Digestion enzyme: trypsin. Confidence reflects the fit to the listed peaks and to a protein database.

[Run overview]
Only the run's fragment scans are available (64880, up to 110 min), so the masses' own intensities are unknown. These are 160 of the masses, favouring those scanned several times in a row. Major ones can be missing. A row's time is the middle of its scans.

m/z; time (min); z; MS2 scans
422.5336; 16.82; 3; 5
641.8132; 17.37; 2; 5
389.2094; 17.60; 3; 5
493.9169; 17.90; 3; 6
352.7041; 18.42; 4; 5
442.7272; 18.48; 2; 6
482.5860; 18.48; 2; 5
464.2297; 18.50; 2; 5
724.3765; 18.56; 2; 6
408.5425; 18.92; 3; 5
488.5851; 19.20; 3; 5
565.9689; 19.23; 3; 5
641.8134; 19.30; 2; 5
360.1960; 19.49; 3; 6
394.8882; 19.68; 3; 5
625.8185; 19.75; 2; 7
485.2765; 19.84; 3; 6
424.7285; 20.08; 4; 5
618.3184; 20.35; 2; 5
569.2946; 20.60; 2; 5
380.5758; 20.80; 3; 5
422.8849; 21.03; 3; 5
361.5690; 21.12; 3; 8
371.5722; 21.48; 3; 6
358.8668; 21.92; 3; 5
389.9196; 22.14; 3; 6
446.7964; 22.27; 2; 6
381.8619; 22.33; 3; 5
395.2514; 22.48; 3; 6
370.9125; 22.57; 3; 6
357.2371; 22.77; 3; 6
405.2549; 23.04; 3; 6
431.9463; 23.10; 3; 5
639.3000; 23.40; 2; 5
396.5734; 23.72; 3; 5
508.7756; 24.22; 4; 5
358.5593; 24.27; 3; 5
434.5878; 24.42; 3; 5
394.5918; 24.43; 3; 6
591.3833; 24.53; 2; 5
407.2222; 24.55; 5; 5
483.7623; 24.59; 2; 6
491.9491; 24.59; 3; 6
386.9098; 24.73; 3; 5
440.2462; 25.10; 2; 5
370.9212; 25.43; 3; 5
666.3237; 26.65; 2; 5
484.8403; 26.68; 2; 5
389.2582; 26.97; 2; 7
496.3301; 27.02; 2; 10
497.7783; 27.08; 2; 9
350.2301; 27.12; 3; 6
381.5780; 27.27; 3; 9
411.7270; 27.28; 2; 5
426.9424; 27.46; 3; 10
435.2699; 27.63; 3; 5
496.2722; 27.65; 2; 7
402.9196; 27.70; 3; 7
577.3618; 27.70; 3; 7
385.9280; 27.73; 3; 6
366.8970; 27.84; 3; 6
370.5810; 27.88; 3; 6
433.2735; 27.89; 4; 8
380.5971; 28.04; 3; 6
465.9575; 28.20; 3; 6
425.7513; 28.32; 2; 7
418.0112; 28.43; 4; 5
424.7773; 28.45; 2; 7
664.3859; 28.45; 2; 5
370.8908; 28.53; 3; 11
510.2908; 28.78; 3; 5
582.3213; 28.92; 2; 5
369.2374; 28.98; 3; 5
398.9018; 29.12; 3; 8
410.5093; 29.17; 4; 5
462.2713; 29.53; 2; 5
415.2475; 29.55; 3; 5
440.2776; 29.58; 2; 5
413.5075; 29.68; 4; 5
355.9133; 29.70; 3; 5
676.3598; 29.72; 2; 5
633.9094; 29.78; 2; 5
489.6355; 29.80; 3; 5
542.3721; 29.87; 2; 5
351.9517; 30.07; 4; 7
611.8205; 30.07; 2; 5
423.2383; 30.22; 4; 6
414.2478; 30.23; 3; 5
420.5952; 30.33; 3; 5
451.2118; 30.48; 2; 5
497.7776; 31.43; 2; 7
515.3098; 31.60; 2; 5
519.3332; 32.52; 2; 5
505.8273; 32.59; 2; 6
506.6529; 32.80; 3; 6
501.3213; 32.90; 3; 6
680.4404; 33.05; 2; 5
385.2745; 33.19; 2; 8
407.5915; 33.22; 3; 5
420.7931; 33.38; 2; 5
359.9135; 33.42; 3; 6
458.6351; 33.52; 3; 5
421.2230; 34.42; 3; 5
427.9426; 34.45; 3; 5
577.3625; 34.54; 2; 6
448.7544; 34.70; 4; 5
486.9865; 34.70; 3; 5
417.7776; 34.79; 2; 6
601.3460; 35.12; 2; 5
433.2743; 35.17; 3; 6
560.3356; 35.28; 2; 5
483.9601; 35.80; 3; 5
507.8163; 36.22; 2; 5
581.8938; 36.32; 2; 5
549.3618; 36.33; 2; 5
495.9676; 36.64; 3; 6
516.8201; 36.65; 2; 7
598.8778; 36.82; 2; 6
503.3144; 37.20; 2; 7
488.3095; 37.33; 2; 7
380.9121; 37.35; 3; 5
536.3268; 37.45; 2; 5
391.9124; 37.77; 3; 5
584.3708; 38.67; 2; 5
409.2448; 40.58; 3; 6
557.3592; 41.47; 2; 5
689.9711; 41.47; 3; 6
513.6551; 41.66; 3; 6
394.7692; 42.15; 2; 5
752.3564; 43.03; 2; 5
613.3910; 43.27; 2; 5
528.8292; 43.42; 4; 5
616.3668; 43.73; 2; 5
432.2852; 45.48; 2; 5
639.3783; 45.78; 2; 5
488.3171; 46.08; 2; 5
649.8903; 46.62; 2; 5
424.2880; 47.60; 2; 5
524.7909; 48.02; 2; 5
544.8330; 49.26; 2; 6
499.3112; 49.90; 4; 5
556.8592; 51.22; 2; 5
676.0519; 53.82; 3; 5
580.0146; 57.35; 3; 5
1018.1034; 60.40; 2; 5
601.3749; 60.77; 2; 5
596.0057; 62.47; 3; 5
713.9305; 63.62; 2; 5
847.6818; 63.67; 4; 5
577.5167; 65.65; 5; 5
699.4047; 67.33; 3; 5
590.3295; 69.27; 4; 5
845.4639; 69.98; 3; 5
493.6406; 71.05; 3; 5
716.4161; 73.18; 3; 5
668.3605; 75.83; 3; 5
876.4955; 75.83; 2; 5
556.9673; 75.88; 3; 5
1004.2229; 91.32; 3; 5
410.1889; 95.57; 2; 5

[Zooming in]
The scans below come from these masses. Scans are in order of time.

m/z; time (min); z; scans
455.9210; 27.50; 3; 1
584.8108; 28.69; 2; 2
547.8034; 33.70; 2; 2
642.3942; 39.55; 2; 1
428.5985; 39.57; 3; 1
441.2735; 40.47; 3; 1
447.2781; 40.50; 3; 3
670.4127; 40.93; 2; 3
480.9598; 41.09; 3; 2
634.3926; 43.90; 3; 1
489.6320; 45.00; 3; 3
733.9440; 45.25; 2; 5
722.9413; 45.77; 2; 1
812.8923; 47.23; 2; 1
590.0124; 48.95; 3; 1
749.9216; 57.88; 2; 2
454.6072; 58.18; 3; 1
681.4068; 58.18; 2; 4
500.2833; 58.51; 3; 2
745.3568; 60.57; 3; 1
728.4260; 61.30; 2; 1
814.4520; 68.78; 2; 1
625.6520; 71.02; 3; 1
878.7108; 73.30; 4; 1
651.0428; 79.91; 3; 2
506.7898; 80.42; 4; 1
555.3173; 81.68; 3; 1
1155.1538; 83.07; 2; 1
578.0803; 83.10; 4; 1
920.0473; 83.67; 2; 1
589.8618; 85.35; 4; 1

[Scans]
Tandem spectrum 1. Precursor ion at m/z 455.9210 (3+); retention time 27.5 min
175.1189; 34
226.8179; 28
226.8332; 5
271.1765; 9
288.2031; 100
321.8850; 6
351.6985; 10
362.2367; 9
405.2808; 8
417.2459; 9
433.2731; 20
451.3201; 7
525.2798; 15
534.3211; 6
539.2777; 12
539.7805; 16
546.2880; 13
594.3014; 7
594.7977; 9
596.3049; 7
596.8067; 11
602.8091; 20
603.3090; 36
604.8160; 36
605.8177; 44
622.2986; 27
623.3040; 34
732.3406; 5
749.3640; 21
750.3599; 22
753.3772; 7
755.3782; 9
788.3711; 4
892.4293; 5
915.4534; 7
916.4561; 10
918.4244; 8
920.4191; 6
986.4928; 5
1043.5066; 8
Identified fragments: {"175.1189": "y1 +R", "288.2031": "y2 +L", "417.2459": "y3 +E", "546.2880": "y4 +E", "351.6985": "y5++ +R", "362.2367": "b1 +(+304.21)-G", "433.2731": "b2 +A", "534.3211": "b3 +T", "539.2777": "b7++", "271.1765": "y2-NH3", "915.4534": "y7-NH3", "986.4928": "y8-NH3", "405.2808": "a2", "539.7805": "b7++ isotope", "916.4561": "y7-NH3 isotope"}
Candidate: (+304.21)-GATEREELR as its M+1 isotope
Assignment confidence: almost certain, 99%
Other possibilities: n/a

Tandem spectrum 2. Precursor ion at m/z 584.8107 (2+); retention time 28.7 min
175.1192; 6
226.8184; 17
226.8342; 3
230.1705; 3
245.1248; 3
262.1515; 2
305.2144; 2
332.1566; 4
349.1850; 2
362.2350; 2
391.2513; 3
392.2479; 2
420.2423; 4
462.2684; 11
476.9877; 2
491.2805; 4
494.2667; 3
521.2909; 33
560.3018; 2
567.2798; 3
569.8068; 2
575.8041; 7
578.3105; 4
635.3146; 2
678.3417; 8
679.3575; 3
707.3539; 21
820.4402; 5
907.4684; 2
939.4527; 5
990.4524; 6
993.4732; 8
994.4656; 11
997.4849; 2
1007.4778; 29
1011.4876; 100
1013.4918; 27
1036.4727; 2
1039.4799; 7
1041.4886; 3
Identified fragments: {"175.1192": "y1 +R", "262.1515": "y2 +S", "349.1850": "y3 +S", "462.2684": "y4 +I", "678.3417": "y6 +SE", "362.2350": "b1 +(+304.21)-G", "491.2805": "b2 +E", "578.3105": "b3 +S", "707.3539": "b4 +E", "820.4402": "b5 +I", "907.4684": "b6 +S", "245.1248": "y2-NH3", "332.1566": "y3-NH3", "560.3018": "b3-H2O", "679.3575": "a4", "575.8041": "precursor-H2O++", "305.2144": "whole tag"}
Candidate: (+304.21)-GESEISSR
Assignment confidence: almost certain, 99%
Other possibilities: n/a

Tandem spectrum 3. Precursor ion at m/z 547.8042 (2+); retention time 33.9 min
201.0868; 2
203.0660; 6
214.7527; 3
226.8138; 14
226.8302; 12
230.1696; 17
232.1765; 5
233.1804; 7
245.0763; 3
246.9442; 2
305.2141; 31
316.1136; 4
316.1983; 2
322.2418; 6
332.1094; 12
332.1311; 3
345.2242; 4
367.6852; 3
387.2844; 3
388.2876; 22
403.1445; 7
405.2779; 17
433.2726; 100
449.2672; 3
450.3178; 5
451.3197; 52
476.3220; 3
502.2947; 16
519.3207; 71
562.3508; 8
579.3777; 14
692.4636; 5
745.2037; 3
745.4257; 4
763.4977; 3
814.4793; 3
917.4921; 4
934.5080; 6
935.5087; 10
Identified fragments: {"451.3197": "y1 +K(+304.21)", "579.3777": "y2 +Q", "692.4636": "y3 +L", "763.4977": "y4 +A", "203.0660": "b2 +SD", "332.1094": "b3 +E", "403.1445": "b4 +A", "562.3508": "y2-NH3", "316.1136": "int(DEA)", "305.2141": "whole tag"}
Candidate: SDEALQK(+304.21)
Assignment confidence: almost certain, 99%
Other possibilities: n/a

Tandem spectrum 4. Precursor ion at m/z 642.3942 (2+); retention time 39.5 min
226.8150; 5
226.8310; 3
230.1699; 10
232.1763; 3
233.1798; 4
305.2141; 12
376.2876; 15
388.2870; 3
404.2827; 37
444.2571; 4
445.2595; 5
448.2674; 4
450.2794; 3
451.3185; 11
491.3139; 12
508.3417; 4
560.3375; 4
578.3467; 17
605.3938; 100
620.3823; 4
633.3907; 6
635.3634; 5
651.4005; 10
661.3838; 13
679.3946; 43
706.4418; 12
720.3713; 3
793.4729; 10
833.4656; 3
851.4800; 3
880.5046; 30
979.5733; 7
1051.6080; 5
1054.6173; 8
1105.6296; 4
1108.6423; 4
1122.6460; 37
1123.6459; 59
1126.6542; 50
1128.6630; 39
Identified fragments: {"451.3185": "y1 +K(+304.21)", "508.3417": "y2 +G", "605.3938": "y3 +P", "706.4418": "y4 +T", "793.4729": "y5 +S", "880.5046": "y6 +S", "404.2827": "b1 +(+304.21)-V", "491.3139": "b2 +S", "578.3467": "b3 +S", "679.3946": "b4 +T", "833.4656": "b6 +PG", "560.3375": "b3-H2O", "661.3838": "b4-H2O", "376.2876": "a1", "651.4005": "a4", "633.3907": "precursor-H2O++", "305.2141": "whole tag"}
Candidate: (+304.21)-VSSTPGK(+304.21)
Assignment confidence: almost certain, 99%
Other possibilities: n/a

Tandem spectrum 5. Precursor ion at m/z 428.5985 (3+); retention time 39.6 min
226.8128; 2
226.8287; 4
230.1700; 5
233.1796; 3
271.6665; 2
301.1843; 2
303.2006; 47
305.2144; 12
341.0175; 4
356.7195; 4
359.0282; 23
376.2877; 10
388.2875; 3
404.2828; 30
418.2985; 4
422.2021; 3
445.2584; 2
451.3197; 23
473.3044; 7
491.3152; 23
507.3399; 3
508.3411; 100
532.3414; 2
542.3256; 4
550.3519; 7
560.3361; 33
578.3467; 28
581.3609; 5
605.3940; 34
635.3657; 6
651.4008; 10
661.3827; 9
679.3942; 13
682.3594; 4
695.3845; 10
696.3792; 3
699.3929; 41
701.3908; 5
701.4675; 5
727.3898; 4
The same neutral mass as scan 4, in a different charge state and at about the same time. The peaks in common include scan 4's b1, b2, b3, b4, y1, y2 and y3.
Identified fragments: {"451.3197": "y1 +K(+304.21)", "508.3411": "y2 +G", "605.3940": "y3 +P", "303.2006": "y3++", "404.2828": "b1 +(+304.21)-V", "491.3152": "b2 +S", "578.3467": "b3 +S", "679.3942": "b4 +T", "473.3044": "b2-H2O", "560.3361": "b3-H2O", "661.3827": "b4-H2O", "376.2877": "a1", "550.3519": "a3", "651.4008": "a4", "305.2144": "whole tag"}
Candidate: (+304.21)-VSSTPGK(+304.21)
Assignment confidence: almost certain, 99%
Other possibilities: n/a

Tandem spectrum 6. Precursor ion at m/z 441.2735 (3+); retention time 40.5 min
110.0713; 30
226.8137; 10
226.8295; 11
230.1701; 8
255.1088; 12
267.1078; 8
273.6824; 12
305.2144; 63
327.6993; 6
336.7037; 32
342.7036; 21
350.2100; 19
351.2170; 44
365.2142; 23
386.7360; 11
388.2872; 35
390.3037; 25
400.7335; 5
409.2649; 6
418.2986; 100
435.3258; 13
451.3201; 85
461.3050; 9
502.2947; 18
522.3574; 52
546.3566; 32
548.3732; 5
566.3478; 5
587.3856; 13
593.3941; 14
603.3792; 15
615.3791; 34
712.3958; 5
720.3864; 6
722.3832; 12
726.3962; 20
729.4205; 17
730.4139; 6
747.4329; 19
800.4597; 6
Identified fragments: {"451.3201": "y1 +K(+304.21)", "522.3574": "y2 +A", "593.3941": "y3 +A", "418.2986": "b1 +(+304.21)-I", "546.3566": "b2 +Q", "603.3792": "b3 +G", "729.4205": "b5 +S(-18.01)G", "800.4597": "b6 +A", "351.2170": "y5-H2O++", "712.3958": "b5-NH3", "390.3037": "a1", "255.1088": "int(QGS(-18.01))", "305.2144": "whole tag"}
Candidate: (+304.21)-IQGS(-18.01)GAAK(+304.21)
Assignment confidence: highly likely, 90%
Other possibilities: n/a

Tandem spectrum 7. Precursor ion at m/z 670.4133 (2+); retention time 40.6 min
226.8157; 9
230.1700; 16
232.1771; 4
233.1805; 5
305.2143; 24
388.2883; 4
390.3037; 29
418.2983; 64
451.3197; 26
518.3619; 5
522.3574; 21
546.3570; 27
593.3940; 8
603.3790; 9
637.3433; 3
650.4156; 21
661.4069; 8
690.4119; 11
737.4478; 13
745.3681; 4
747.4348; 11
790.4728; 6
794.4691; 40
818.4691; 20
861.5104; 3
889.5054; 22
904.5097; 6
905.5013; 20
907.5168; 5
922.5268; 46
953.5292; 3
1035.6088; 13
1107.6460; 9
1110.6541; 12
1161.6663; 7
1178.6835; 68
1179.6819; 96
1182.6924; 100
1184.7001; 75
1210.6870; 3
Compared with scan 6, the neutral mass is about 18.01 Da heavier. The peaks in common include that scan's b1, b2, b3, y1, y2 and y3. Shifted by that mass: scan 6's b5 to 747.4348, b6 to 818.4691.
Identified fragments: {"451.3197": "y1 +K(+304.21)", "522.3574": "y2 +A", "593.3940": "y3 +A", "650.4156": "y4 +G", "737.4478": "y5 +S", "794.4691": "y6 +G", "922.5268": "y7 +Q", "418.2983": "b1 +(+304.21)-I", "546.3570": "b2 +Q", "603.3790": "b3 +G", "690.4119": "b4 +S", "747.4348": "b5 +G", "818.4691": "b6 +A", "889.5054": "b7 +A", "904.5097": "y7-H2O", "905.5013": "y7-NH3", "390.3037": "a1", "518.3619": "a2", "790.4728": "a6", "861.5104": "a7", "661.4069": "precursor-H2O++", "305.2143": "whole tag"}
Candidate: (+304.21)-IQGSGAAK(+304.21)
Assignment confidence: almost certain, 99%
Other possibilities: n/a

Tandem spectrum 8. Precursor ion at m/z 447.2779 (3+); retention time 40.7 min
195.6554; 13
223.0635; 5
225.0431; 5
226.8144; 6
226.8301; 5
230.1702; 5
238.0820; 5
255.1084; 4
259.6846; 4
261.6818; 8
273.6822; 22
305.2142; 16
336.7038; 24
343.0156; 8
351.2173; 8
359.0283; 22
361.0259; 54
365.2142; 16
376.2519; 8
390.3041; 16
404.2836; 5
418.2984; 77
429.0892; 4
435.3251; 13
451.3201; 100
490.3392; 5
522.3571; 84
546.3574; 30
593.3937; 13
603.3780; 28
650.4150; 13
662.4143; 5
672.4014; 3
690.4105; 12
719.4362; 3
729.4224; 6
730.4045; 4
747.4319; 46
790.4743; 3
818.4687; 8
Same neutral mass as scan 7, at another charge and at about the same time. Recurring here: that scan's b3, b4, b5, b6, y1, y2, y3 and y4.
Identified fragments: {"451.3201": "y1 +K(+304.21)", "522.3571": "y2 +A", "261.6818": "y2++", "593.3937": "y3 +A", "650.4150": "y4 +G", "418.2984": "b1 +(+304.21)-I", "546.3574": "b2 +Q", "603.3780": "b3 +G", "690.4105": "b4 +S", "747.4319": "b5 +G", "818.4687": "b6 +A", "719.4362": "y5-H2O", "672.4014": "b4-H2O", "729.4224": "b5-H2O", "730.4045": "b5-NH3", "390.3041": "a1", "662.4143": "a4", "790.4743": "a6", "305.2142": "whole tag"}
Candidate: (+304.21)-IQGSGAAK(+304.21)
Assignment confidence: almost certain, 99%
Other possibilities: n/a

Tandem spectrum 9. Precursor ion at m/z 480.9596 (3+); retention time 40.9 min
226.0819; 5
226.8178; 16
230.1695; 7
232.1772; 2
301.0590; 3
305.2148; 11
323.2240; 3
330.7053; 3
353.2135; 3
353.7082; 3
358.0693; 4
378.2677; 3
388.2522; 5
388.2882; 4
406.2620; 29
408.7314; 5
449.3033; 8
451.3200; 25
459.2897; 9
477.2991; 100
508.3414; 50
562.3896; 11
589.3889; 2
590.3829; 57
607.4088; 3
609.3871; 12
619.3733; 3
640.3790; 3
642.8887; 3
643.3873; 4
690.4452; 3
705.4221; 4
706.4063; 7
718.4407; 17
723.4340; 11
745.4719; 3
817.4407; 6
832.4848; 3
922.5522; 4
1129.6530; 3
Identified fragments: {"451.3200": "y1 +K(+304.21)", "508.3414": "y2 +G", "609.3871": "y3 +T", "723.4340": "y4 +N", "406.2620": "b1 +(+304.21)-T", "477.2991": "b2 +A", "590.3829": "b3 +I", "718.4407": "b4 +Q", "832.4848": "b5 +N", "705.4221": "y4-H2O", "706.4063": "y4-NH3", "353.2135": "y4-H2O++", "353.7082": "y4-NH3++", "459.2897": "b2-H2O", "378.2677": "a1", "449.3033": "a2", "562.3896": "a3", "690.4452": "a4", "305.2148": "whole tag"}
Candidate: (+304.21)-TAIQNTGK(+304.21)
Assignment confidence: almost certain, 99%
Other possibilities: n/a

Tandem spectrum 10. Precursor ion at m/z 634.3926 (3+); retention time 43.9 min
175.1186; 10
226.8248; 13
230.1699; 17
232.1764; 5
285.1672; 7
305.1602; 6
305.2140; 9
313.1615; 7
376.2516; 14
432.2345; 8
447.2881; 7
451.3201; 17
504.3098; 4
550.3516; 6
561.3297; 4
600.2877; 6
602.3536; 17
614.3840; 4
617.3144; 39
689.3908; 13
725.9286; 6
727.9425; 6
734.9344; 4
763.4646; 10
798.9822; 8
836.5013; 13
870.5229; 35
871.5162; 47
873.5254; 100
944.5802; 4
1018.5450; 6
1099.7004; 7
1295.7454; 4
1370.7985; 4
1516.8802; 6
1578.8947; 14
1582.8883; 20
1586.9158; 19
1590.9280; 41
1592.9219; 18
Identified fragments: {"451.3201": "y1 +K(+304.21)", "1099.7004": "y4 +SEK(+304.21)", "550.3516": "y4++", "727.9425": "y8++", "763.4646": "y9++ +A", "376.2516": "b1 +(+304.21)-A", "447.2881": "b2 +A", "504.3098": "b3 +G", "561.3297": "b4 +G", "689.3908": "b5 +Q", "1018.5450": "b8 +LSE", "725.9286": "b9++ +K(+304.21)", "305.2140": "whole tag"}
Candidate: (+304.21)-AAGGQLSEK(+304.21)K(+304.21)
Assignment confidence: almost certain, 99%
Other possibilities: n/a

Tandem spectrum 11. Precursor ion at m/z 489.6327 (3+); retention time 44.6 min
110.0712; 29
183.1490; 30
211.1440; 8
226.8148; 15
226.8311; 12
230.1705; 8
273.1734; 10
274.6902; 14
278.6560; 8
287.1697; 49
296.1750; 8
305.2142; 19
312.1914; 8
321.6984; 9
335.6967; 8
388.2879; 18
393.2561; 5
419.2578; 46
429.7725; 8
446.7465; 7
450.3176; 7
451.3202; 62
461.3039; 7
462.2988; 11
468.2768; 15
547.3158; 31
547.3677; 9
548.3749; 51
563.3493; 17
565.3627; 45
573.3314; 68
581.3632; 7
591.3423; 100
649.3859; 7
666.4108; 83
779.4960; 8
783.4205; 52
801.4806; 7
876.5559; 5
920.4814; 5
Identified fragments: {"451.3202": "y1 +K(+304.21)", "565.3627": "y2 +N", "666.4108": "y3 +T", "779.4960": "y4 +I", "876.5559": "y5 +P", "419.2578": "b1 +(+304.21)-N", "591.3423": "b3 +AT", "801.4806": "b5 +PI", "649.3859": "y3-NH3", "429.7725": "y5-H2O++", "573.3314": "b3-H2O", "462.2988": "a2", "563.3493": "a3", "183.1490": "int(PI-CO)", "211.1440": "int(PI)", "312.1914": "int(TPI)", "305.2142": "whole tag"}
Candidate: (+304.21)-NATPITNK(+304.21)
Assignment confidence: almost certain, 99%
Other possibilities: n/a

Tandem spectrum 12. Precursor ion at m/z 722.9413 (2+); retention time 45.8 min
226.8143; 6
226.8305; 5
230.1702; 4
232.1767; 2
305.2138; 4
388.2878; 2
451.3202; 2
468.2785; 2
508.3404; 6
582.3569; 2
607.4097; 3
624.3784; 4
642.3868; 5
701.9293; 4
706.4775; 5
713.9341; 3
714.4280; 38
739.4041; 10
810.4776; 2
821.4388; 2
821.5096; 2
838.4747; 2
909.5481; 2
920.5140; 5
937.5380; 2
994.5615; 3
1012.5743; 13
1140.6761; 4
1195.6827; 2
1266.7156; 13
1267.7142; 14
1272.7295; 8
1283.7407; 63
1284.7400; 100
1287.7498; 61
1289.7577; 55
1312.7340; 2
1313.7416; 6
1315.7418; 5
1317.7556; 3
Identified fragments: {"451.3202": "y1 +K(+304.21)", "508.3404": "y2 +G", "607.4097": "y3 +V", "706.4775": "y4 +V", "821.5096": "y5 +D", "468.2785": "b1 +(+304.21)-Y", "624.3784": "b2 +R", "739.4041": "b3 +D", "838.4747": "b4 +V", "937.5380": "b5 +V", "994.5615": "b6 +G", "920.5140": "b5-NH3", "810.4776": "a4", "909.5481": "a5", "713.9341": "precursor-H2O++", "714.4280": "precursor-NH3++", "305.2138": "whole tag"}
Candidate: (+304.21)-YRDVVGK(+304.21)
Assignment confidence: almost certain, 99%
Other possibilities: n/a

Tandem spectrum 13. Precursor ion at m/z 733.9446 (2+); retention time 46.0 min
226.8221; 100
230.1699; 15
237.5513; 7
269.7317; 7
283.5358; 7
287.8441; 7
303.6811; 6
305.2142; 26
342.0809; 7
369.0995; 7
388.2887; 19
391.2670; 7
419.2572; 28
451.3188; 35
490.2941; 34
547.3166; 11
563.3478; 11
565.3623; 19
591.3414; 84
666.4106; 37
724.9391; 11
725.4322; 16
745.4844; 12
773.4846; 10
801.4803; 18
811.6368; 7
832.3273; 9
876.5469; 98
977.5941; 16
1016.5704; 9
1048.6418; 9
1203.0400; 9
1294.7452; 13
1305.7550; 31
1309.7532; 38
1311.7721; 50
Same neutral mass as scan 11, at another charge. Shared peaks include scan 11's b1, b3, b5, y1, y2, y3 and y5.
Identified fragments: {"451.3188": "y1 +K(+304.21)", "565.3623": "y2 +N", "666.4106": "y3 +T", "876.5469": "y5 +PI", "977.5941": "y6 +T", "419.2572": "b1 +(+304.21)-N", "490.2941": "b2 +A", "591.3414": "b3 +T", "801.4803": "b5 +PI", "1016.5704": "b7 +TN", "563.3478": "a3", "773.4846": "a5", "724.9391": "precursor-H2O++", "725.4322": "precursor-NH3++", "305.2142": "whole tag"}
Candidate: (+304.21)-NATPITNK(+304.21)
Assignment confidence: almost certain, 99%
Other possibilities: n/a

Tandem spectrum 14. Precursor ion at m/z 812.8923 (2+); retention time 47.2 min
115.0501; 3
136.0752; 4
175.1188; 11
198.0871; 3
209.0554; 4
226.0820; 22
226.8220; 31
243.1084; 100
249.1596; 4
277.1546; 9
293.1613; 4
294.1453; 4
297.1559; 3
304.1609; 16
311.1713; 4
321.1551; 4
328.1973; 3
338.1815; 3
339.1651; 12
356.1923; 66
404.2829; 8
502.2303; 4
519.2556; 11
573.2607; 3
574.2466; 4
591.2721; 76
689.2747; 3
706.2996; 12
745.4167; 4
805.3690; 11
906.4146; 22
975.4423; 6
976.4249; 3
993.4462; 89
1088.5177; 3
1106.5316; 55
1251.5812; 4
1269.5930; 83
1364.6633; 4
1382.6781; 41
Identified fragments: {"175.1188": "y1 +R", "304.1609": "y2 +E", "591.2721": "y5 +GTE", "706.2996": "y6 +D", "805.3690": "y7 +V", "906.4146": "y8 +T", "993.4462": "y9 +S", "1106.5316": "y10 +I", "1269.5930": "y11 +Y", "1382.6781": "y12 +I", "243.1084": "b2 +NQ", "356.1923": "b3 +I", "519.2556": "b4 +Y", "573.2607": "y5-H2O", "574.2466": "y5-NH3", "689.2747": "y6-NH3", "975.4423": "y9-H2O", "976.4249": "y9-NH3", "1088.5177": "y10-H2O", "1251.5812": "y11-H2O", "1364.6633": "y12-H2O", "226.0820": "b2-NH3", "338.1815": "b3-H2O", "339.1651": "b3-NH3", "502.2303": "b4-NH3", "328.1973": "a3", "249.1596": "int(IY-CO)", "277.1546": "int(IY)", "136.0752": "Y immonium"}
Candidate: NQIYISTVDGTEER
Assignment confidence: almost certain, 99%
Other possibilities: n/a

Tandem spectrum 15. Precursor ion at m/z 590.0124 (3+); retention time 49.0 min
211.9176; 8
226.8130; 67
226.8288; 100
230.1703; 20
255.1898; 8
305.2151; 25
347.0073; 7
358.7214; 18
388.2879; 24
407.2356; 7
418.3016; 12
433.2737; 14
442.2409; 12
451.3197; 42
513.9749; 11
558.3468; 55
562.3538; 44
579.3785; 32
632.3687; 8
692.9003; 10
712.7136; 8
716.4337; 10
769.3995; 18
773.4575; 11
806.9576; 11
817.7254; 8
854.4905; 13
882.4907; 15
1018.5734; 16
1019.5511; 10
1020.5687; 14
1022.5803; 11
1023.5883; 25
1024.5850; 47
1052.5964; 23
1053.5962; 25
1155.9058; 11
Identified fragments: {"451.3197": "y1 +K(+304.21)", "579.3785": "y2 +Q", "716.4337": "y3 +H", "358.7214": "y3++", "773.4575": "y4 +G", "513.9749": "y11+++", "442.2409": "b4", "769.3995": "b7 +PVM", "882.4907": "b8 +I", "1052.5964": "b10 +IG", "562.3538": "y2-NH3", "854.4905": "a8", "305.2151": "whole tag", "1053.5962": "b10 isotope"}
Candidate: LDGRPVMIIGHQK(+304.21)
Assignment confidence: almost certain, 99%
Other possibilities: n/a

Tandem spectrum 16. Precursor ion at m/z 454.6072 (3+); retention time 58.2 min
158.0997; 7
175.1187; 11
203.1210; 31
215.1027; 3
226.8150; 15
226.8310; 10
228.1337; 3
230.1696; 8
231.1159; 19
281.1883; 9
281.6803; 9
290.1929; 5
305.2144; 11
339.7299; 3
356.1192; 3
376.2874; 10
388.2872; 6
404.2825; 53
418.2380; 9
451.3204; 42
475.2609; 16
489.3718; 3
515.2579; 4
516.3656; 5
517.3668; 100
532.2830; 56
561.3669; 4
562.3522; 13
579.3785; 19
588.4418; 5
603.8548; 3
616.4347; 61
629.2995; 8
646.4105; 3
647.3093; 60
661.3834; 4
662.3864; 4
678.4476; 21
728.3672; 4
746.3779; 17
Identified fragments: {"175.1187": "y1 +R", "418.2380": "y4 +GSV", "475.2609": "y5 +G", "532.2830": "y6 +G", "647.3093": "y7 +D", "746.3779": "y8 +V", "404.2825": "b1 +(+304.21)-V", "517.3668": "b2 +L", "616.4347": "b3 +V", "515.2579": "y6-NH3", "629.2995": "y7-H2O", "728.3672": "y8-H2O", "376.2874": "a1", "489.3718": "a2", "588.4418": "a3", "215.1027": "int(VD)", "305.2144": "whole tag"}
Candidate: (+304.21)-VLVVDGGGSVR
Assignment confidence: almost certain, 99%
Other possibilities: n/a

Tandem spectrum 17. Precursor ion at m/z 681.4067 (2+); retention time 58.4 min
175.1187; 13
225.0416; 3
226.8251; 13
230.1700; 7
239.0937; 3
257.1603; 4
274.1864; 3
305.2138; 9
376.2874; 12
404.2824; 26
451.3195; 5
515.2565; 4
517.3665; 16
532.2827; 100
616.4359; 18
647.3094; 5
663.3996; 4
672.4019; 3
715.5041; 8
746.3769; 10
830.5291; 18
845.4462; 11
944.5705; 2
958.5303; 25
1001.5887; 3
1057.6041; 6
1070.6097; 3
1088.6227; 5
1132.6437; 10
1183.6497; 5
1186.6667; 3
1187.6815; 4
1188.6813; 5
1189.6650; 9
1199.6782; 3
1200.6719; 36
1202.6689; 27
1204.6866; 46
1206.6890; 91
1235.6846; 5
The same neutral mass as scan 16, in a different charge state and at about the same time. The peaks in common include that scan's b1, b2, b3, y1, y6, y7 and y8.
Identified fragments: {"175.1187": "y1 +R", "274.1864": "y2 +V", "532.2827": "y6", "647.3094": "y7 +D", "746.3769": "y8 +V", "845.4462": "y9 +V", "958.5303": "y10 +L", "404.2824": "b1 +(+304.21)-V", "517.3665": "b2 +L", "616.4359": "b3 +V", "715.5041": "b4 +V", "830.5291": "b5 +D", "944.5705": "b7 +GG", "1001.5887": "b8 +G", "1088.6227": "b9 +S", "257.1603": "y2-NH3", "515.2565": "y6-NH3", "1070.6097": "b9-H2O", "376.2874": "a1", "672.4019": "precursor-H2O++", "305.2138": "whole tag"}
Candidate: (+304.21)-VLVVDGGGSVR
Assignment confidence: almost certain, 99%
Other possibilities: n/a

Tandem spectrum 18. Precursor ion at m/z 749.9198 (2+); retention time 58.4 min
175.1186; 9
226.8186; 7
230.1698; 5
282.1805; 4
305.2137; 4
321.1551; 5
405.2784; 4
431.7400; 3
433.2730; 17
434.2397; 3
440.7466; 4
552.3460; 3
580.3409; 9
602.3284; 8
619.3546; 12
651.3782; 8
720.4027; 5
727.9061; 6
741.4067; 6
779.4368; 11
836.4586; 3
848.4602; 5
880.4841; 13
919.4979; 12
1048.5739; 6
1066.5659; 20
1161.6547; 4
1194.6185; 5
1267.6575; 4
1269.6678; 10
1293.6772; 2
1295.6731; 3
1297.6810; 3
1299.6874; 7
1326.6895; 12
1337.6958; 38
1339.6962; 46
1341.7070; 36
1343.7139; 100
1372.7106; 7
Identified fragments: {"175.1186": "y1 +R", "619.3546": "y5", "720.4027": "y6 +T", "848.4602": "y7 +Q", "919.4979": "y8 +A", "1066.5659": "y9 +F", "433.2730": "b1 +(+304.21)-Q", "580.3409": "b2 +F", "651.3782": "b3 +A", "779.4368": "b4 +Q", "880.4841": "b5 +T", "1048.5739": "b7 +PA", "1161.6547": "b8 +L", "321.1551": "y2-NH3", "434.2397": "y3-NH3", "602.3284": "y5-NH3", "405.2784": "a1", "552.3460": "a2", "741.4067": "precursor-NH3++", "282.1805": "int(PAL)", "305.2137": "whole tag"}
Candidate: (+304.21)-QFAQTPALYR
Assignment confidence: almost certain, 99%
Other possibilities: n/a

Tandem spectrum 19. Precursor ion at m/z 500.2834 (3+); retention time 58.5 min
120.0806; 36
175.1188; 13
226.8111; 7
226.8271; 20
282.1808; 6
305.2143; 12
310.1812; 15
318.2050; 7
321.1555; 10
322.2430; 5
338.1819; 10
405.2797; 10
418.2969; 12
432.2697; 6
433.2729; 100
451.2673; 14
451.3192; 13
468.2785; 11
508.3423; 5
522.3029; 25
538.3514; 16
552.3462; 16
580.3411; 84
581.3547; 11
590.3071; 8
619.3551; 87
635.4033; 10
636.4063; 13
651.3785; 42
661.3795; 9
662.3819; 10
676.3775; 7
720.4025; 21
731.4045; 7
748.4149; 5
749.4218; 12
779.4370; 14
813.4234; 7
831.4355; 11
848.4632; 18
Same neutral mass as scan 18, in a different charge state and at about the same time. The peaks in common include that scan's b1, b2, b3, b4, y1, y5, y6 and y7.
Identified fragments: {"175.1188": "y1 +R", "338.1819": "y2 +Y", "451.2673": "y3 +L", "522.3029": "y4 +A", "619.3551": "y5 +P", "310.1812": "y5++", "720.4025": "y6 +T", "848.4632": "y7 +Q", "433.2729": "b1 +(+304.21)-Q", "580.3411": "b2 +F", "651.3785": "b3 +A", "779.4370": "b4 +Q", "321.1555": "y2-NH3", "831.4355": "y7-NH3", "405.2797": "a1", "552.3462": "a2", "282.1808": "int(PAL)", "120.0806": "F immonium", "305.2143": "whole tag"}
Candidate: (+304.21)-QFAQTPALYR
Assignment confidence: almost certain, 99%
Other possibilities: n/a

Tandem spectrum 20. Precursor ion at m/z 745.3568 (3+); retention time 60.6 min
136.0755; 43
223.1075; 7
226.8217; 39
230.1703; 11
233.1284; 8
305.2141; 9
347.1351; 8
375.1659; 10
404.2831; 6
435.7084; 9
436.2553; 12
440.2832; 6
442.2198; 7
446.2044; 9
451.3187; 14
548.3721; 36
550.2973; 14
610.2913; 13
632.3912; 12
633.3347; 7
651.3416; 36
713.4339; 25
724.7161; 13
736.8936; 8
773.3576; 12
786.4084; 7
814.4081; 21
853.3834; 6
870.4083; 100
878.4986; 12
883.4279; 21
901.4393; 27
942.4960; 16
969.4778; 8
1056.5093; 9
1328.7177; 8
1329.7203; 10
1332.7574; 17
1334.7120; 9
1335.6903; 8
Identified fragments: {"610.2913": "y5", "773.3576": "y6 +Y", "870.4083": "y7 +P", "435.7084": "y7++", "969.4778": "y8 +V", "1056.5093": "y9 +S", "436.2553": "b1 +(+304.21)-M", "550.2973": "b2 +N", "651.3416": "b3 +T", "814.4081": "b4 +Y", "901.4393": "b5 +S", "853.3834": "y7-NH3", "633.3347": "b3-H2O", "883.4279": "b5-H2O", "786.4084": "a4", "375.1659": "int(PYN)", "446.2044": "int(PYNA)", "136.0755": "Y immonium", "305.2141": "whole tag"}
Candidate: (+304.21)-MNTYSYNSVPYNAYSR
Assignment confidence: almost certain, 99%
Other possibilities: n/a

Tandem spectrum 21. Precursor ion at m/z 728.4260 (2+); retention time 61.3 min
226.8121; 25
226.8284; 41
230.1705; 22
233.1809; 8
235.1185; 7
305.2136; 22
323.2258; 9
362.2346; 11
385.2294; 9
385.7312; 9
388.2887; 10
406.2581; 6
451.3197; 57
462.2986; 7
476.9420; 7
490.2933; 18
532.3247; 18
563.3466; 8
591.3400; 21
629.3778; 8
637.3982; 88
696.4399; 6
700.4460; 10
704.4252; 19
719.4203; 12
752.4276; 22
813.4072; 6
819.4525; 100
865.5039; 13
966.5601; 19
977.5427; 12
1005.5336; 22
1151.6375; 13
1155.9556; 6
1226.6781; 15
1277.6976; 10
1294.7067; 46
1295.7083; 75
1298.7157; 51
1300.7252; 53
Identified fragments: {"451.3197": "y1 +K(+304.21)", "637.3982": "y2 +W", "752.4276": "y3 +D", "865.5039": "y4 +L", "966.5601": "y5 +T", "362.2346": "b1 +(+304.21)-G", "490.2933": "b2 +Q", "591.3400": "b3 +T", "704.4252": "b4 +L", "819.4525": "b5 +D", "1005.5336": "b6 +W", "462.2986": "a2", "563.3466": "a3", "977.5427": "a6", "719.4203": "precursor-H2O++", "305.2136": "whole tag"}
Candidate: (+304.21)-GQTLDWK(+304.21)
Assignment confidence: almost certain, 99%
Other possibilities: n/a

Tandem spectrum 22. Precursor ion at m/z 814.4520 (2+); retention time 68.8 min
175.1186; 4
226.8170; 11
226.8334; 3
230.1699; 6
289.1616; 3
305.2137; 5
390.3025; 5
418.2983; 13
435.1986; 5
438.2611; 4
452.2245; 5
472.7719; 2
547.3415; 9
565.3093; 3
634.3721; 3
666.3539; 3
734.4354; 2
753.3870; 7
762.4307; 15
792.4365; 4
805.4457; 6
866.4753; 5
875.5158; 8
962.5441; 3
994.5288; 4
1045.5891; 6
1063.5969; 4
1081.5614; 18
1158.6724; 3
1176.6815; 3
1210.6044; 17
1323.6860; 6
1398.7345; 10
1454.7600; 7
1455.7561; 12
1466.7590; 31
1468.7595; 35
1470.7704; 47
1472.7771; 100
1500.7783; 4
Identified fragments: {"175.1186": "y1 +R", "289.1616": "y3 +GG", "452.2245": "y4 +Y", "565.3093": "y5 +L", "666.3539": "y6 +T", "753.3870": "y7 +S", "866.4753": "y8 +I", "994.5288": "y9 +Q", "1081.5614": "y10 +S", "1210.6044": "y11 +E", "418.2983": "b1 +(+304.21)-L", "547.3415": "b2 +E", "634.3721": "b3 +S", "762.4307": "b4 +Q", "875.5158": "b5 +I", "962.5441": "b6 +S", "1063.5969": "b7 +T", "1176.6815": "b8 +L", "435.1986": "y4-NH3", "1045.5891": "b7-H2O", "1158.6724": "b8-H2O", "390.3025": "a1", "734.4354": "a4", "805.4457": "precursor-H2O++", "305.2137": "whole tag"}
Candidate: (+304.21)-LESQISTLYGGR
Assignment confidence: almost certain, 99%
Other possibilities: n/a

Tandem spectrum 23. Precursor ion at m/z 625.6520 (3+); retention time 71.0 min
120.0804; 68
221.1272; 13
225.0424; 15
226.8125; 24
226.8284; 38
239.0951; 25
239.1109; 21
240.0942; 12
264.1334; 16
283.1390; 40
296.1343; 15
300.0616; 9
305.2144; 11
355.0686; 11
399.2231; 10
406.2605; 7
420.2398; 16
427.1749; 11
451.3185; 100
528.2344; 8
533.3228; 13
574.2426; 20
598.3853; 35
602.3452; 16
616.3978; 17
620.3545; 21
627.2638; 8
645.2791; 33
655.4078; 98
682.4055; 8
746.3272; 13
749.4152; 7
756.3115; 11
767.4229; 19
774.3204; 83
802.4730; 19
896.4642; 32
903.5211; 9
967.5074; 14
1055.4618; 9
Identified fragments: {"451.3185": "y1 +K(+304.21)", "598.3853": "y2 +F", "655.4078": "y3 +G", "802.4730": "y4 +F", "903.5211": "y5 +T", "239.1109": "b2 +TH", "296.1343": "b3 +G", "427.1749": "b4 +M", "574.2426": "b5 +F", "645.2791": "b6 +A", "774.3204": "b7 +E", "627.2638": "b6-H2O", "756.3115": "b7-H2O", "1055.4618": "b10-H2O", "528.2344": "b10-H2O++", "746.3272": "a7", "120.0804": "F immonium", "305.2144": "whole tag"}
Candidate: THGMFAEPTTFGFK(+304.21)
Assignment confidence: almost certain, 99%
Other possibilities: n/a

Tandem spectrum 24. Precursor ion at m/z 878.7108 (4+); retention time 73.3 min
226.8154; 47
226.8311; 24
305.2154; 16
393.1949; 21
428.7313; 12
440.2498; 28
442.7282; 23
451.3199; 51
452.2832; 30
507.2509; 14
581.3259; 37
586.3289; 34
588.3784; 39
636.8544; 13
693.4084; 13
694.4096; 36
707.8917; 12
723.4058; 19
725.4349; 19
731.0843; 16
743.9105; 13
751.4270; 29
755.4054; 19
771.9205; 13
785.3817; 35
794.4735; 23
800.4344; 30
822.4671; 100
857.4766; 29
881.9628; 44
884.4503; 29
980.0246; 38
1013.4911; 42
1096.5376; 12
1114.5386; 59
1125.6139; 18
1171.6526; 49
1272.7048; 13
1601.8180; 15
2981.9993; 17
Identified fragments: {"451.3199": "y1 +K(+304.21)", "588.3784": "y2 +H", "725.4349": "y3 +H", "1171.6526": "y7", "586.3289": "y7++", "1272.7048": "y8 +T", "636.8544": "y8++", "707.8917": "y10++ +AA", "771.9205": "y12++ +GA", "800.4344": "y13++ +G", "881.9628": "y14++ +Y", "980.0246": "y16++ +PV", "785.3817": "b4", "884.4503": "b5 +V", "1013.4911": "b6 +E", "1114.5386": "b7 +T", "1096.5376": "b7-H2O", "440.2498": "int(PTLQ)", "305.2154": "whole tag"}
Candidate: (+304.21)-GFM(+15.99)EVETPTLQPVYGGAAATPFTTHHK(+304.21)
Assignment confidence: almost certain, 98%
Other possibilities: n/a

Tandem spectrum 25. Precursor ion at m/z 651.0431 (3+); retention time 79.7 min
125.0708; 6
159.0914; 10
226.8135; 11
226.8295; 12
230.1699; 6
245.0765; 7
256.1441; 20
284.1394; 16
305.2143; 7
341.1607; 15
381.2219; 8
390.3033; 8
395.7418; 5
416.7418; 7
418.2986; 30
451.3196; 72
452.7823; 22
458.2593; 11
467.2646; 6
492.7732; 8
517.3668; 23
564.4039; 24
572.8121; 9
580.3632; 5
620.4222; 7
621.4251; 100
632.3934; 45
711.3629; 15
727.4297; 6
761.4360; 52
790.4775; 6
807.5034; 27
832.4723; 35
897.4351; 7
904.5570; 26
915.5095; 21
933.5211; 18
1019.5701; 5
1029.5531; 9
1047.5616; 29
Identified fragments: {"451.3196": "y1 +K(+304.21)", "564.4039": "y2 +I", "621.4251": "y3 +G", "807.5034": "y4 +W", "904.5570": "y5 +P", "452.7823": "y5++", "418.2986": "b1 +(+304.21)-I", "517.3668": "b2 +V", "632.3934": "b3 +D", "761.4360": "b4 +E", "832.4723": "b5 +A", "933.5211": "b6 +T", "1047.5616": "b7 +N", "790.4775": "y4-NH3", "395.7418": "y4-NH3++", "915.5095": "b6-H2O", "1029.5531": "b7-H2O", "390.3033": "a1", "1019.5701": "a7", "245.0765": "int(DE)", "256.1441": "int(PW-CO)", "284.1394": "int(PW)", "341.1607": "int(PWG)", "159.0914": "W immonium", "305.2143": "whole tag"}
Candidate: (+304.21)-IVDEATNPWGIK(+304.21)
Assignment confidence: almost certain, 99%
Other possibilities: n/a

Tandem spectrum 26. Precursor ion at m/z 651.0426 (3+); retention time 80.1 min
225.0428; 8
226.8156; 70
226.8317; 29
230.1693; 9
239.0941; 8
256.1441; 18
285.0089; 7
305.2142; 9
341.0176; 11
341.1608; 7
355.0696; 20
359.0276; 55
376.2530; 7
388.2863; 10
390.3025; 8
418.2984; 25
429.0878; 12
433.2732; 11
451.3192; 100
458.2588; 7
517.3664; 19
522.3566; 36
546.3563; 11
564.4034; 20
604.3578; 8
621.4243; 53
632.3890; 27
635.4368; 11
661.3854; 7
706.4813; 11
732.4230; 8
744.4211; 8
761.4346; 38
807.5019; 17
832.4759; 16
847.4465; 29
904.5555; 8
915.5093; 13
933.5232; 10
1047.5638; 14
Same precursor as scan 25 and at about the same time. The peaks in common include that scan's b5, b6, b7, y1, y2, y3, y4 and y5.
Identified fragments: {"451.3192": "y1 +K(+304.21)", "564.4034": "y2 +I", "621.4243": "y3 +G", "807.5019": "y4 +W", "904.5555": "y5 +P", "418.2984": "b1 +(+304.21)-I", "517.3664": "b2 +V", "632.3890": "b3 +D", "761.4346": "b4 +E", "832.4759": "b5 +A", "933.5232": "b6 +T", "1047.5638": "b7 +N", "915.5093": "b6-H2O", "390.3025": "a1", "341.1608": "int(PWG)", "305.2142": "whole tag"}
Candidate: (+304.21)-IVDEATNPWGIK(+304.21)
Assignment confidence: almost certain, 99%
Other possibilities: n/a

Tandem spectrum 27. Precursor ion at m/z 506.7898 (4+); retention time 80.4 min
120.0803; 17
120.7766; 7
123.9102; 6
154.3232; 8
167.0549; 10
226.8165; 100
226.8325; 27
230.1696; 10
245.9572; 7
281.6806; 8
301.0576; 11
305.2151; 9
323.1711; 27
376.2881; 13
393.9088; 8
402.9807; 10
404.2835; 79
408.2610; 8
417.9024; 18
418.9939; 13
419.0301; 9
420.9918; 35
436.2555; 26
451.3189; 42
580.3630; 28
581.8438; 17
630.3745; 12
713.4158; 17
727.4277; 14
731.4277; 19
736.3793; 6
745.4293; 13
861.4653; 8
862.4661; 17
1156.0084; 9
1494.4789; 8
Identified fragments: {"451.3189": "y1 +K(+304.21)", "580.3630": "y2 +E", "727.4277": "y3 +F", "581.8438": "y7++", "404.2835": "b1 +(+304.21)-V", "630.3745": "b3 +PE", "731.4277": "b4 +T", "862.4661": "b5 +M", "281.6806": "y2-H2O++", "713.4158": "b4-H2O", "376.2881": "a1", "323.1711": "int(PPQ)", "436.2555": "int(PPQL)", "120.0803": "F immonium", "305.2151": "whole tag"}
Candidate: (+304.21)-VPETMPPQLFEK(+304.21)
Assignment confidence: almost certain, 99%
Other possibilities: n/a

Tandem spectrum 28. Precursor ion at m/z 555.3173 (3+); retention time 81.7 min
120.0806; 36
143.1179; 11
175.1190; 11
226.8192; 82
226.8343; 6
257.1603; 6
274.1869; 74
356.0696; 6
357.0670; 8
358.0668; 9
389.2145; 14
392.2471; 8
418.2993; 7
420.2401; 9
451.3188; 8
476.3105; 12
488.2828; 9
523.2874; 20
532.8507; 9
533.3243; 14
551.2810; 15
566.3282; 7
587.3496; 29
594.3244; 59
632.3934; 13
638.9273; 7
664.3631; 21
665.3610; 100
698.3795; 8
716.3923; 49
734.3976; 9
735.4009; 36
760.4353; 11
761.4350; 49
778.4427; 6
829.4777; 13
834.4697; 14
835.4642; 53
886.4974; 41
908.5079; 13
Identified fragments: {"175.1190": "y1 +R", "274.1869": "y2 +V", "389.2145": "y3 +D", "488.2828": "y4 +V", "587.3496": "y5 +V", "716.3923": "y6 +E", "829.4777": "y7 +I", "886.4974": "y8 +G", "392.2471": "b1 +(+304.21)-S", "523.2874": "b2 +M", "594.3244": "b3 +A", "665.3610": "b4 +A", "778.4427": "b5 +L", "835.4642": "b6 +G", "257.1603": "y2-NH3", "698.3795": "y6-H2O", "760.4353": "b5-H2O", "566.3282": "a3"}
Candidate: (+304.21)-SMAALGIEVVDVR
Assignment confidence: almost certain, 99%
Other possibilities: n/a

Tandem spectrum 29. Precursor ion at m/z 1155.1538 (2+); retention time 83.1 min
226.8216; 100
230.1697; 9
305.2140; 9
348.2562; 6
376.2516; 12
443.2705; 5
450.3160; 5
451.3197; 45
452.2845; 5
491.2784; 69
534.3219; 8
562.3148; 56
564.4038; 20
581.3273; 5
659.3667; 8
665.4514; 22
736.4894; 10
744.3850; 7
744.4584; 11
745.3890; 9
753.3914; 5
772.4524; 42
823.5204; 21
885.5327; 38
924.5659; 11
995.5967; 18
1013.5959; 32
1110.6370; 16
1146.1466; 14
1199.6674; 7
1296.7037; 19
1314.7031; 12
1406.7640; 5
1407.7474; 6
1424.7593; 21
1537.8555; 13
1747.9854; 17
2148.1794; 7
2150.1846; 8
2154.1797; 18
Identified fragments: {"451.3197": "y1 +K(+304.21)", "564.4038": "y2 +L", "665.4514": "y3 +T", "736.4894": "y4 +A", "823.5204": "y5 +S", "924.5659": "y6 +T", "995.5967": "y7 +A", "1110.6370": "y8 +D", "1296.7037": "y9 +W", "1424.7593": "y10 +Q", "1537.8555": "y11 +I", "1747.9854": "y13 +PL", "376.2516": "b1 +(+304.21)-A", "491.2784": "b2 +D", "562.3148": "b3 +A", "659.3667": "b4 +P", "772.4524": "b5 +L", "885.5327": "b6 +I", "1013.5959": "b7 +Q", "1199.6674": "b8 +W", "1314.7031": "b9 +D", "1406.7640": "y10-H2O", "1407.7474": "y10-NH3", "348.2562": "a1", "534.3219": "a3", "744.4584": "a5", "1146.1466": "precursor-H2O++", "452.2845": "int(PLIQ)", "753.3914": "int(PLIQWD)", "305.2140": "whole tag"}
Candidate: (+304.21)-ADAPLIQWDATSATLK(+304.21)
Assignment confidence: almost certain, 99%
Other possibilities: n/a

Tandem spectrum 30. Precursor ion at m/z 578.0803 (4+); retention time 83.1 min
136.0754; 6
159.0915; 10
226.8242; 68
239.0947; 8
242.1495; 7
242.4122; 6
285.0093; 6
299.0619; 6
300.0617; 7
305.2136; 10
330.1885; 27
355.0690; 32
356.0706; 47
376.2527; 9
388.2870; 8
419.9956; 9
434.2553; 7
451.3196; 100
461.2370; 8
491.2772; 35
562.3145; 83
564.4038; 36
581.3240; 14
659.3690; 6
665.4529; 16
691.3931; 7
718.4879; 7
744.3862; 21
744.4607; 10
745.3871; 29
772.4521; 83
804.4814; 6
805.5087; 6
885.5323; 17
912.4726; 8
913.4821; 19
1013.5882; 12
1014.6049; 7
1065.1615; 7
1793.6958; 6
The same neutral mass as scan 29, at another charge and at about the same time. Shared peaks include that scan's b3, b4, b5, b6, b7, y1, y2 and y3.
Identified fragments: {"451.3196": "y1 +K(+304.21)", "564.4038": "y2 +L", "665.4529": "y3 +T", "376.2527": "b1 +(+304.21)-A", "491.2772": "b2 +D", "562.3145": "b3 +A", "659.3690": "b4 +P", "772.4521": "b5 +L", "885.5323": "b6 +I", "1013.5882": "b7 +Q", "805.5087": "y5-H2O", "744.4607": "a5", "242.1495": "int(IQ)", "159.0915": "W immonium", "305.2136": "whole tag"}
Candidate: (+304.21)-ADAPLIQWDATSATLK(+304.21)
Assignment confidence: almost certain, 99%
Other possibilities: n/a

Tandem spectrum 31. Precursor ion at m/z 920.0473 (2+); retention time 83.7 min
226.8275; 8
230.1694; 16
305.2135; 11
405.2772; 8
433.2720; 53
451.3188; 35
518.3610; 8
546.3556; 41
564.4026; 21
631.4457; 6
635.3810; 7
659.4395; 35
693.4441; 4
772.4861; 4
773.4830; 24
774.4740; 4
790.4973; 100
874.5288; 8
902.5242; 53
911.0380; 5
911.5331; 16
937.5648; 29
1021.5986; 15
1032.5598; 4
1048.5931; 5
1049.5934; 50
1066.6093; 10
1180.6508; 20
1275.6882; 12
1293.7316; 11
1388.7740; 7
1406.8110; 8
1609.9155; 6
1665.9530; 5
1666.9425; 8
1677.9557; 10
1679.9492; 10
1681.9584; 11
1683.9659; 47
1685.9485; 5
Identified fragments: {"451.3188": "y1 +K(+304.21)", "564.4026": "y2 +L", "693.4441": "y3 +E", "790.4973": "y4 +P", "937.5648": "y5 +F", "1066.6093": "y6 +E", "1180.6508": "y7 +N", "1293.7316": "y8 +L", "1406.8110": "y9 +L", "433.2720": "b1 +(+304.21)-Q", "546.3556": "b2 +L", "659.4395": "b3 +L", "773.4830": "b4 +N", "902.5242": "b5 +E", "1049.5934": "b6 +F", "1275.6882": "b8 +PE", "1388.7740": "b9 +L", "772.4861": "y4-H2O", "1048.5931": "y6-H2O", "1032.5598": "b6-NH3", "405.2772": "a1", "518.3610": "a2", "631.4457": "a3", "874.5288": "a5", "1021.5986": "a6", "911.0380": "precursor-H2O++", "911.5331": "precursor-NH3++", "305.2135": "whole tag"}
Candidate: (+304.21)-QLLNEFPELK(+304.21)
Assignment confidence: almost certain, 99%
Other possibilities: n/a

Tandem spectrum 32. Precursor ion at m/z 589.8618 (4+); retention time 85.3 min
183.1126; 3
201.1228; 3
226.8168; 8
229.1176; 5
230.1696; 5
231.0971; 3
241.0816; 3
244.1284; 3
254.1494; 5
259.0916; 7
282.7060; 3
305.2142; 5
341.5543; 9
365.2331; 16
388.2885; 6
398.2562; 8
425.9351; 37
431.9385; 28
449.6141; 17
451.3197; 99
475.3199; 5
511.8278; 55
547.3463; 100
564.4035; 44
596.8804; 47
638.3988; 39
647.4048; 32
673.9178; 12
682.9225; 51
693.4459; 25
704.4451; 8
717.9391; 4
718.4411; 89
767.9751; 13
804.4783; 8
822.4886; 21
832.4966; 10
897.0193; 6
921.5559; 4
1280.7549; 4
Identified fragments: {"451.3197": "y1 +K(+304.21)", "564.4035": "y2 +L", "282.7060": "y2++", "693.4459": "y3 +E", "822.4886": "y4 +E", "921.5559": "y5 +V", "475.3199": "b2 +(+304.21)-GI", "511.8278": "b4++ +DK(+304.21)", "547.3463": "b5++ +A", "596.8804": "b6++ +V", "647.4048": "b7++ +T", "682.9225": "b8++ +A", "718.4411": "b9++ +A", "767.9751": "b10++ +V", "832.4966": "b11++ +E", "897.0193": "b12++ +E", "804.4783": "y4-H2O", "638.3988": "b7-H2O++", "673.9178": "b8-H2O++", "183.1126": "int(VT-H2O)", "201.1228": "int(VT)", "229.1176": "int(ID)", "231.0971": "int(EE-CO)", "241.0816": "int(EE-H2O)", "244.1284": "int(TAA)", "259.0916": "int(EE)", "305.2142": "whole tag"}
Candidate: (+304.21)-GIDK(+304.21)AVTAAVEELK(+304.21)
Assignment confidence: almost certain, 99%
Other possibilities: n/a

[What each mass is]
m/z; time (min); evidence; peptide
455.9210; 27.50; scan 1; (+304.21)-GATEREELR as its M+1 isotope
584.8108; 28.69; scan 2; (+304.21)-GESEISSR
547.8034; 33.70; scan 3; SDEALQK(+304.21)
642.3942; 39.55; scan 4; (+304.21)-VSSTPGK(+304.21)
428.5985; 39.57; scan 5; (+304.21)-VSSTPGK(+304.21)
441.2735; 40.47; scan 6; (+304.21)-IQGS(-18.01)GAAK(+304.21)
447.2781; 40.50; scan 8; (+304.21)-IQGSGAAK(+304.21)
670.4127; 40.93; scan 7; (+304.21)-IQGSGAAK(+304.21)
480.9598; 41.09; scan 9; (+304.21)-TAIQNTGK(+304.21)
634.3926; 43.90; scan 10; (+304.21)-AAGGQLSEK(+304.21)K(+304.21)
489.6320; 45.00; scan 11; (+304.21)-NATPITNK(+304.21)
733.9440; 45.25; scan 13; (+304.21)-NATPITNK(+304.21)
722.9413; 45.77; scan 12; (+304.21)-YRDVVGK(+304.21)
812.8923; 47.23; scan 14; NQIYISTVDGTEER
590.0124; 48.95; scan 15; LDGRPVMIIGHQK(+304.21)
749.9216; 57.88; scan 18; (+304.21)-QFAQTPALYR
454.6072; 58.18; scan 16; (+304.21)-VLVVDGGGSVR
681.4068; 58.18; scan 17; (+304.21)-VLVVDGGGSVR
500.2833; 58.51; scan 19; (+304.21)-QFAQTPALYR
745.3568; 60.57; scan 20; (+304.21)-MNTYSYNSVPYNAYSR
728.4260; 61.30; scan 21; (+304.21)-GQTLDWK(+304.21)
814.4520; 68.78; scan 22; (+304.21)-LESQISTLYGGR
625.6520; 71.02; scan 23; THGMFAEPTTFGFK(+304.21)
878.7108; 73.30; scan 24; (+304.21)-GFM(+15.99)EVETPTLQPVYGGAAATPFTTHHK(+304.21)
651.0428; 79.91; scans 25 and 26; (+304.21)-IVDEATNPWGIK(+304.21)
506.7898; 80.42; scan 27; (+304.21)-VPETMPPQLFEK(+304.21)
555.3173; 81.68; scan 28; (+304.21)-SMAALGIEVVDVR
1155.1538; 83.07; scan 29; (+304.21)-ADAPLIQWDATSATLK(+304.21)
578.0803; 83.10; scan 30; (+304.21)-ADAPLIQWDATSATLK(+304.21)
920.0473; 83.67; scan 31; (+304.21)-QLLNEFPELK(+304.21)
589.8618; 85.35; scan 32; (+304.21)-GIDK(+304.21)AVTAAVEELK(+304.21)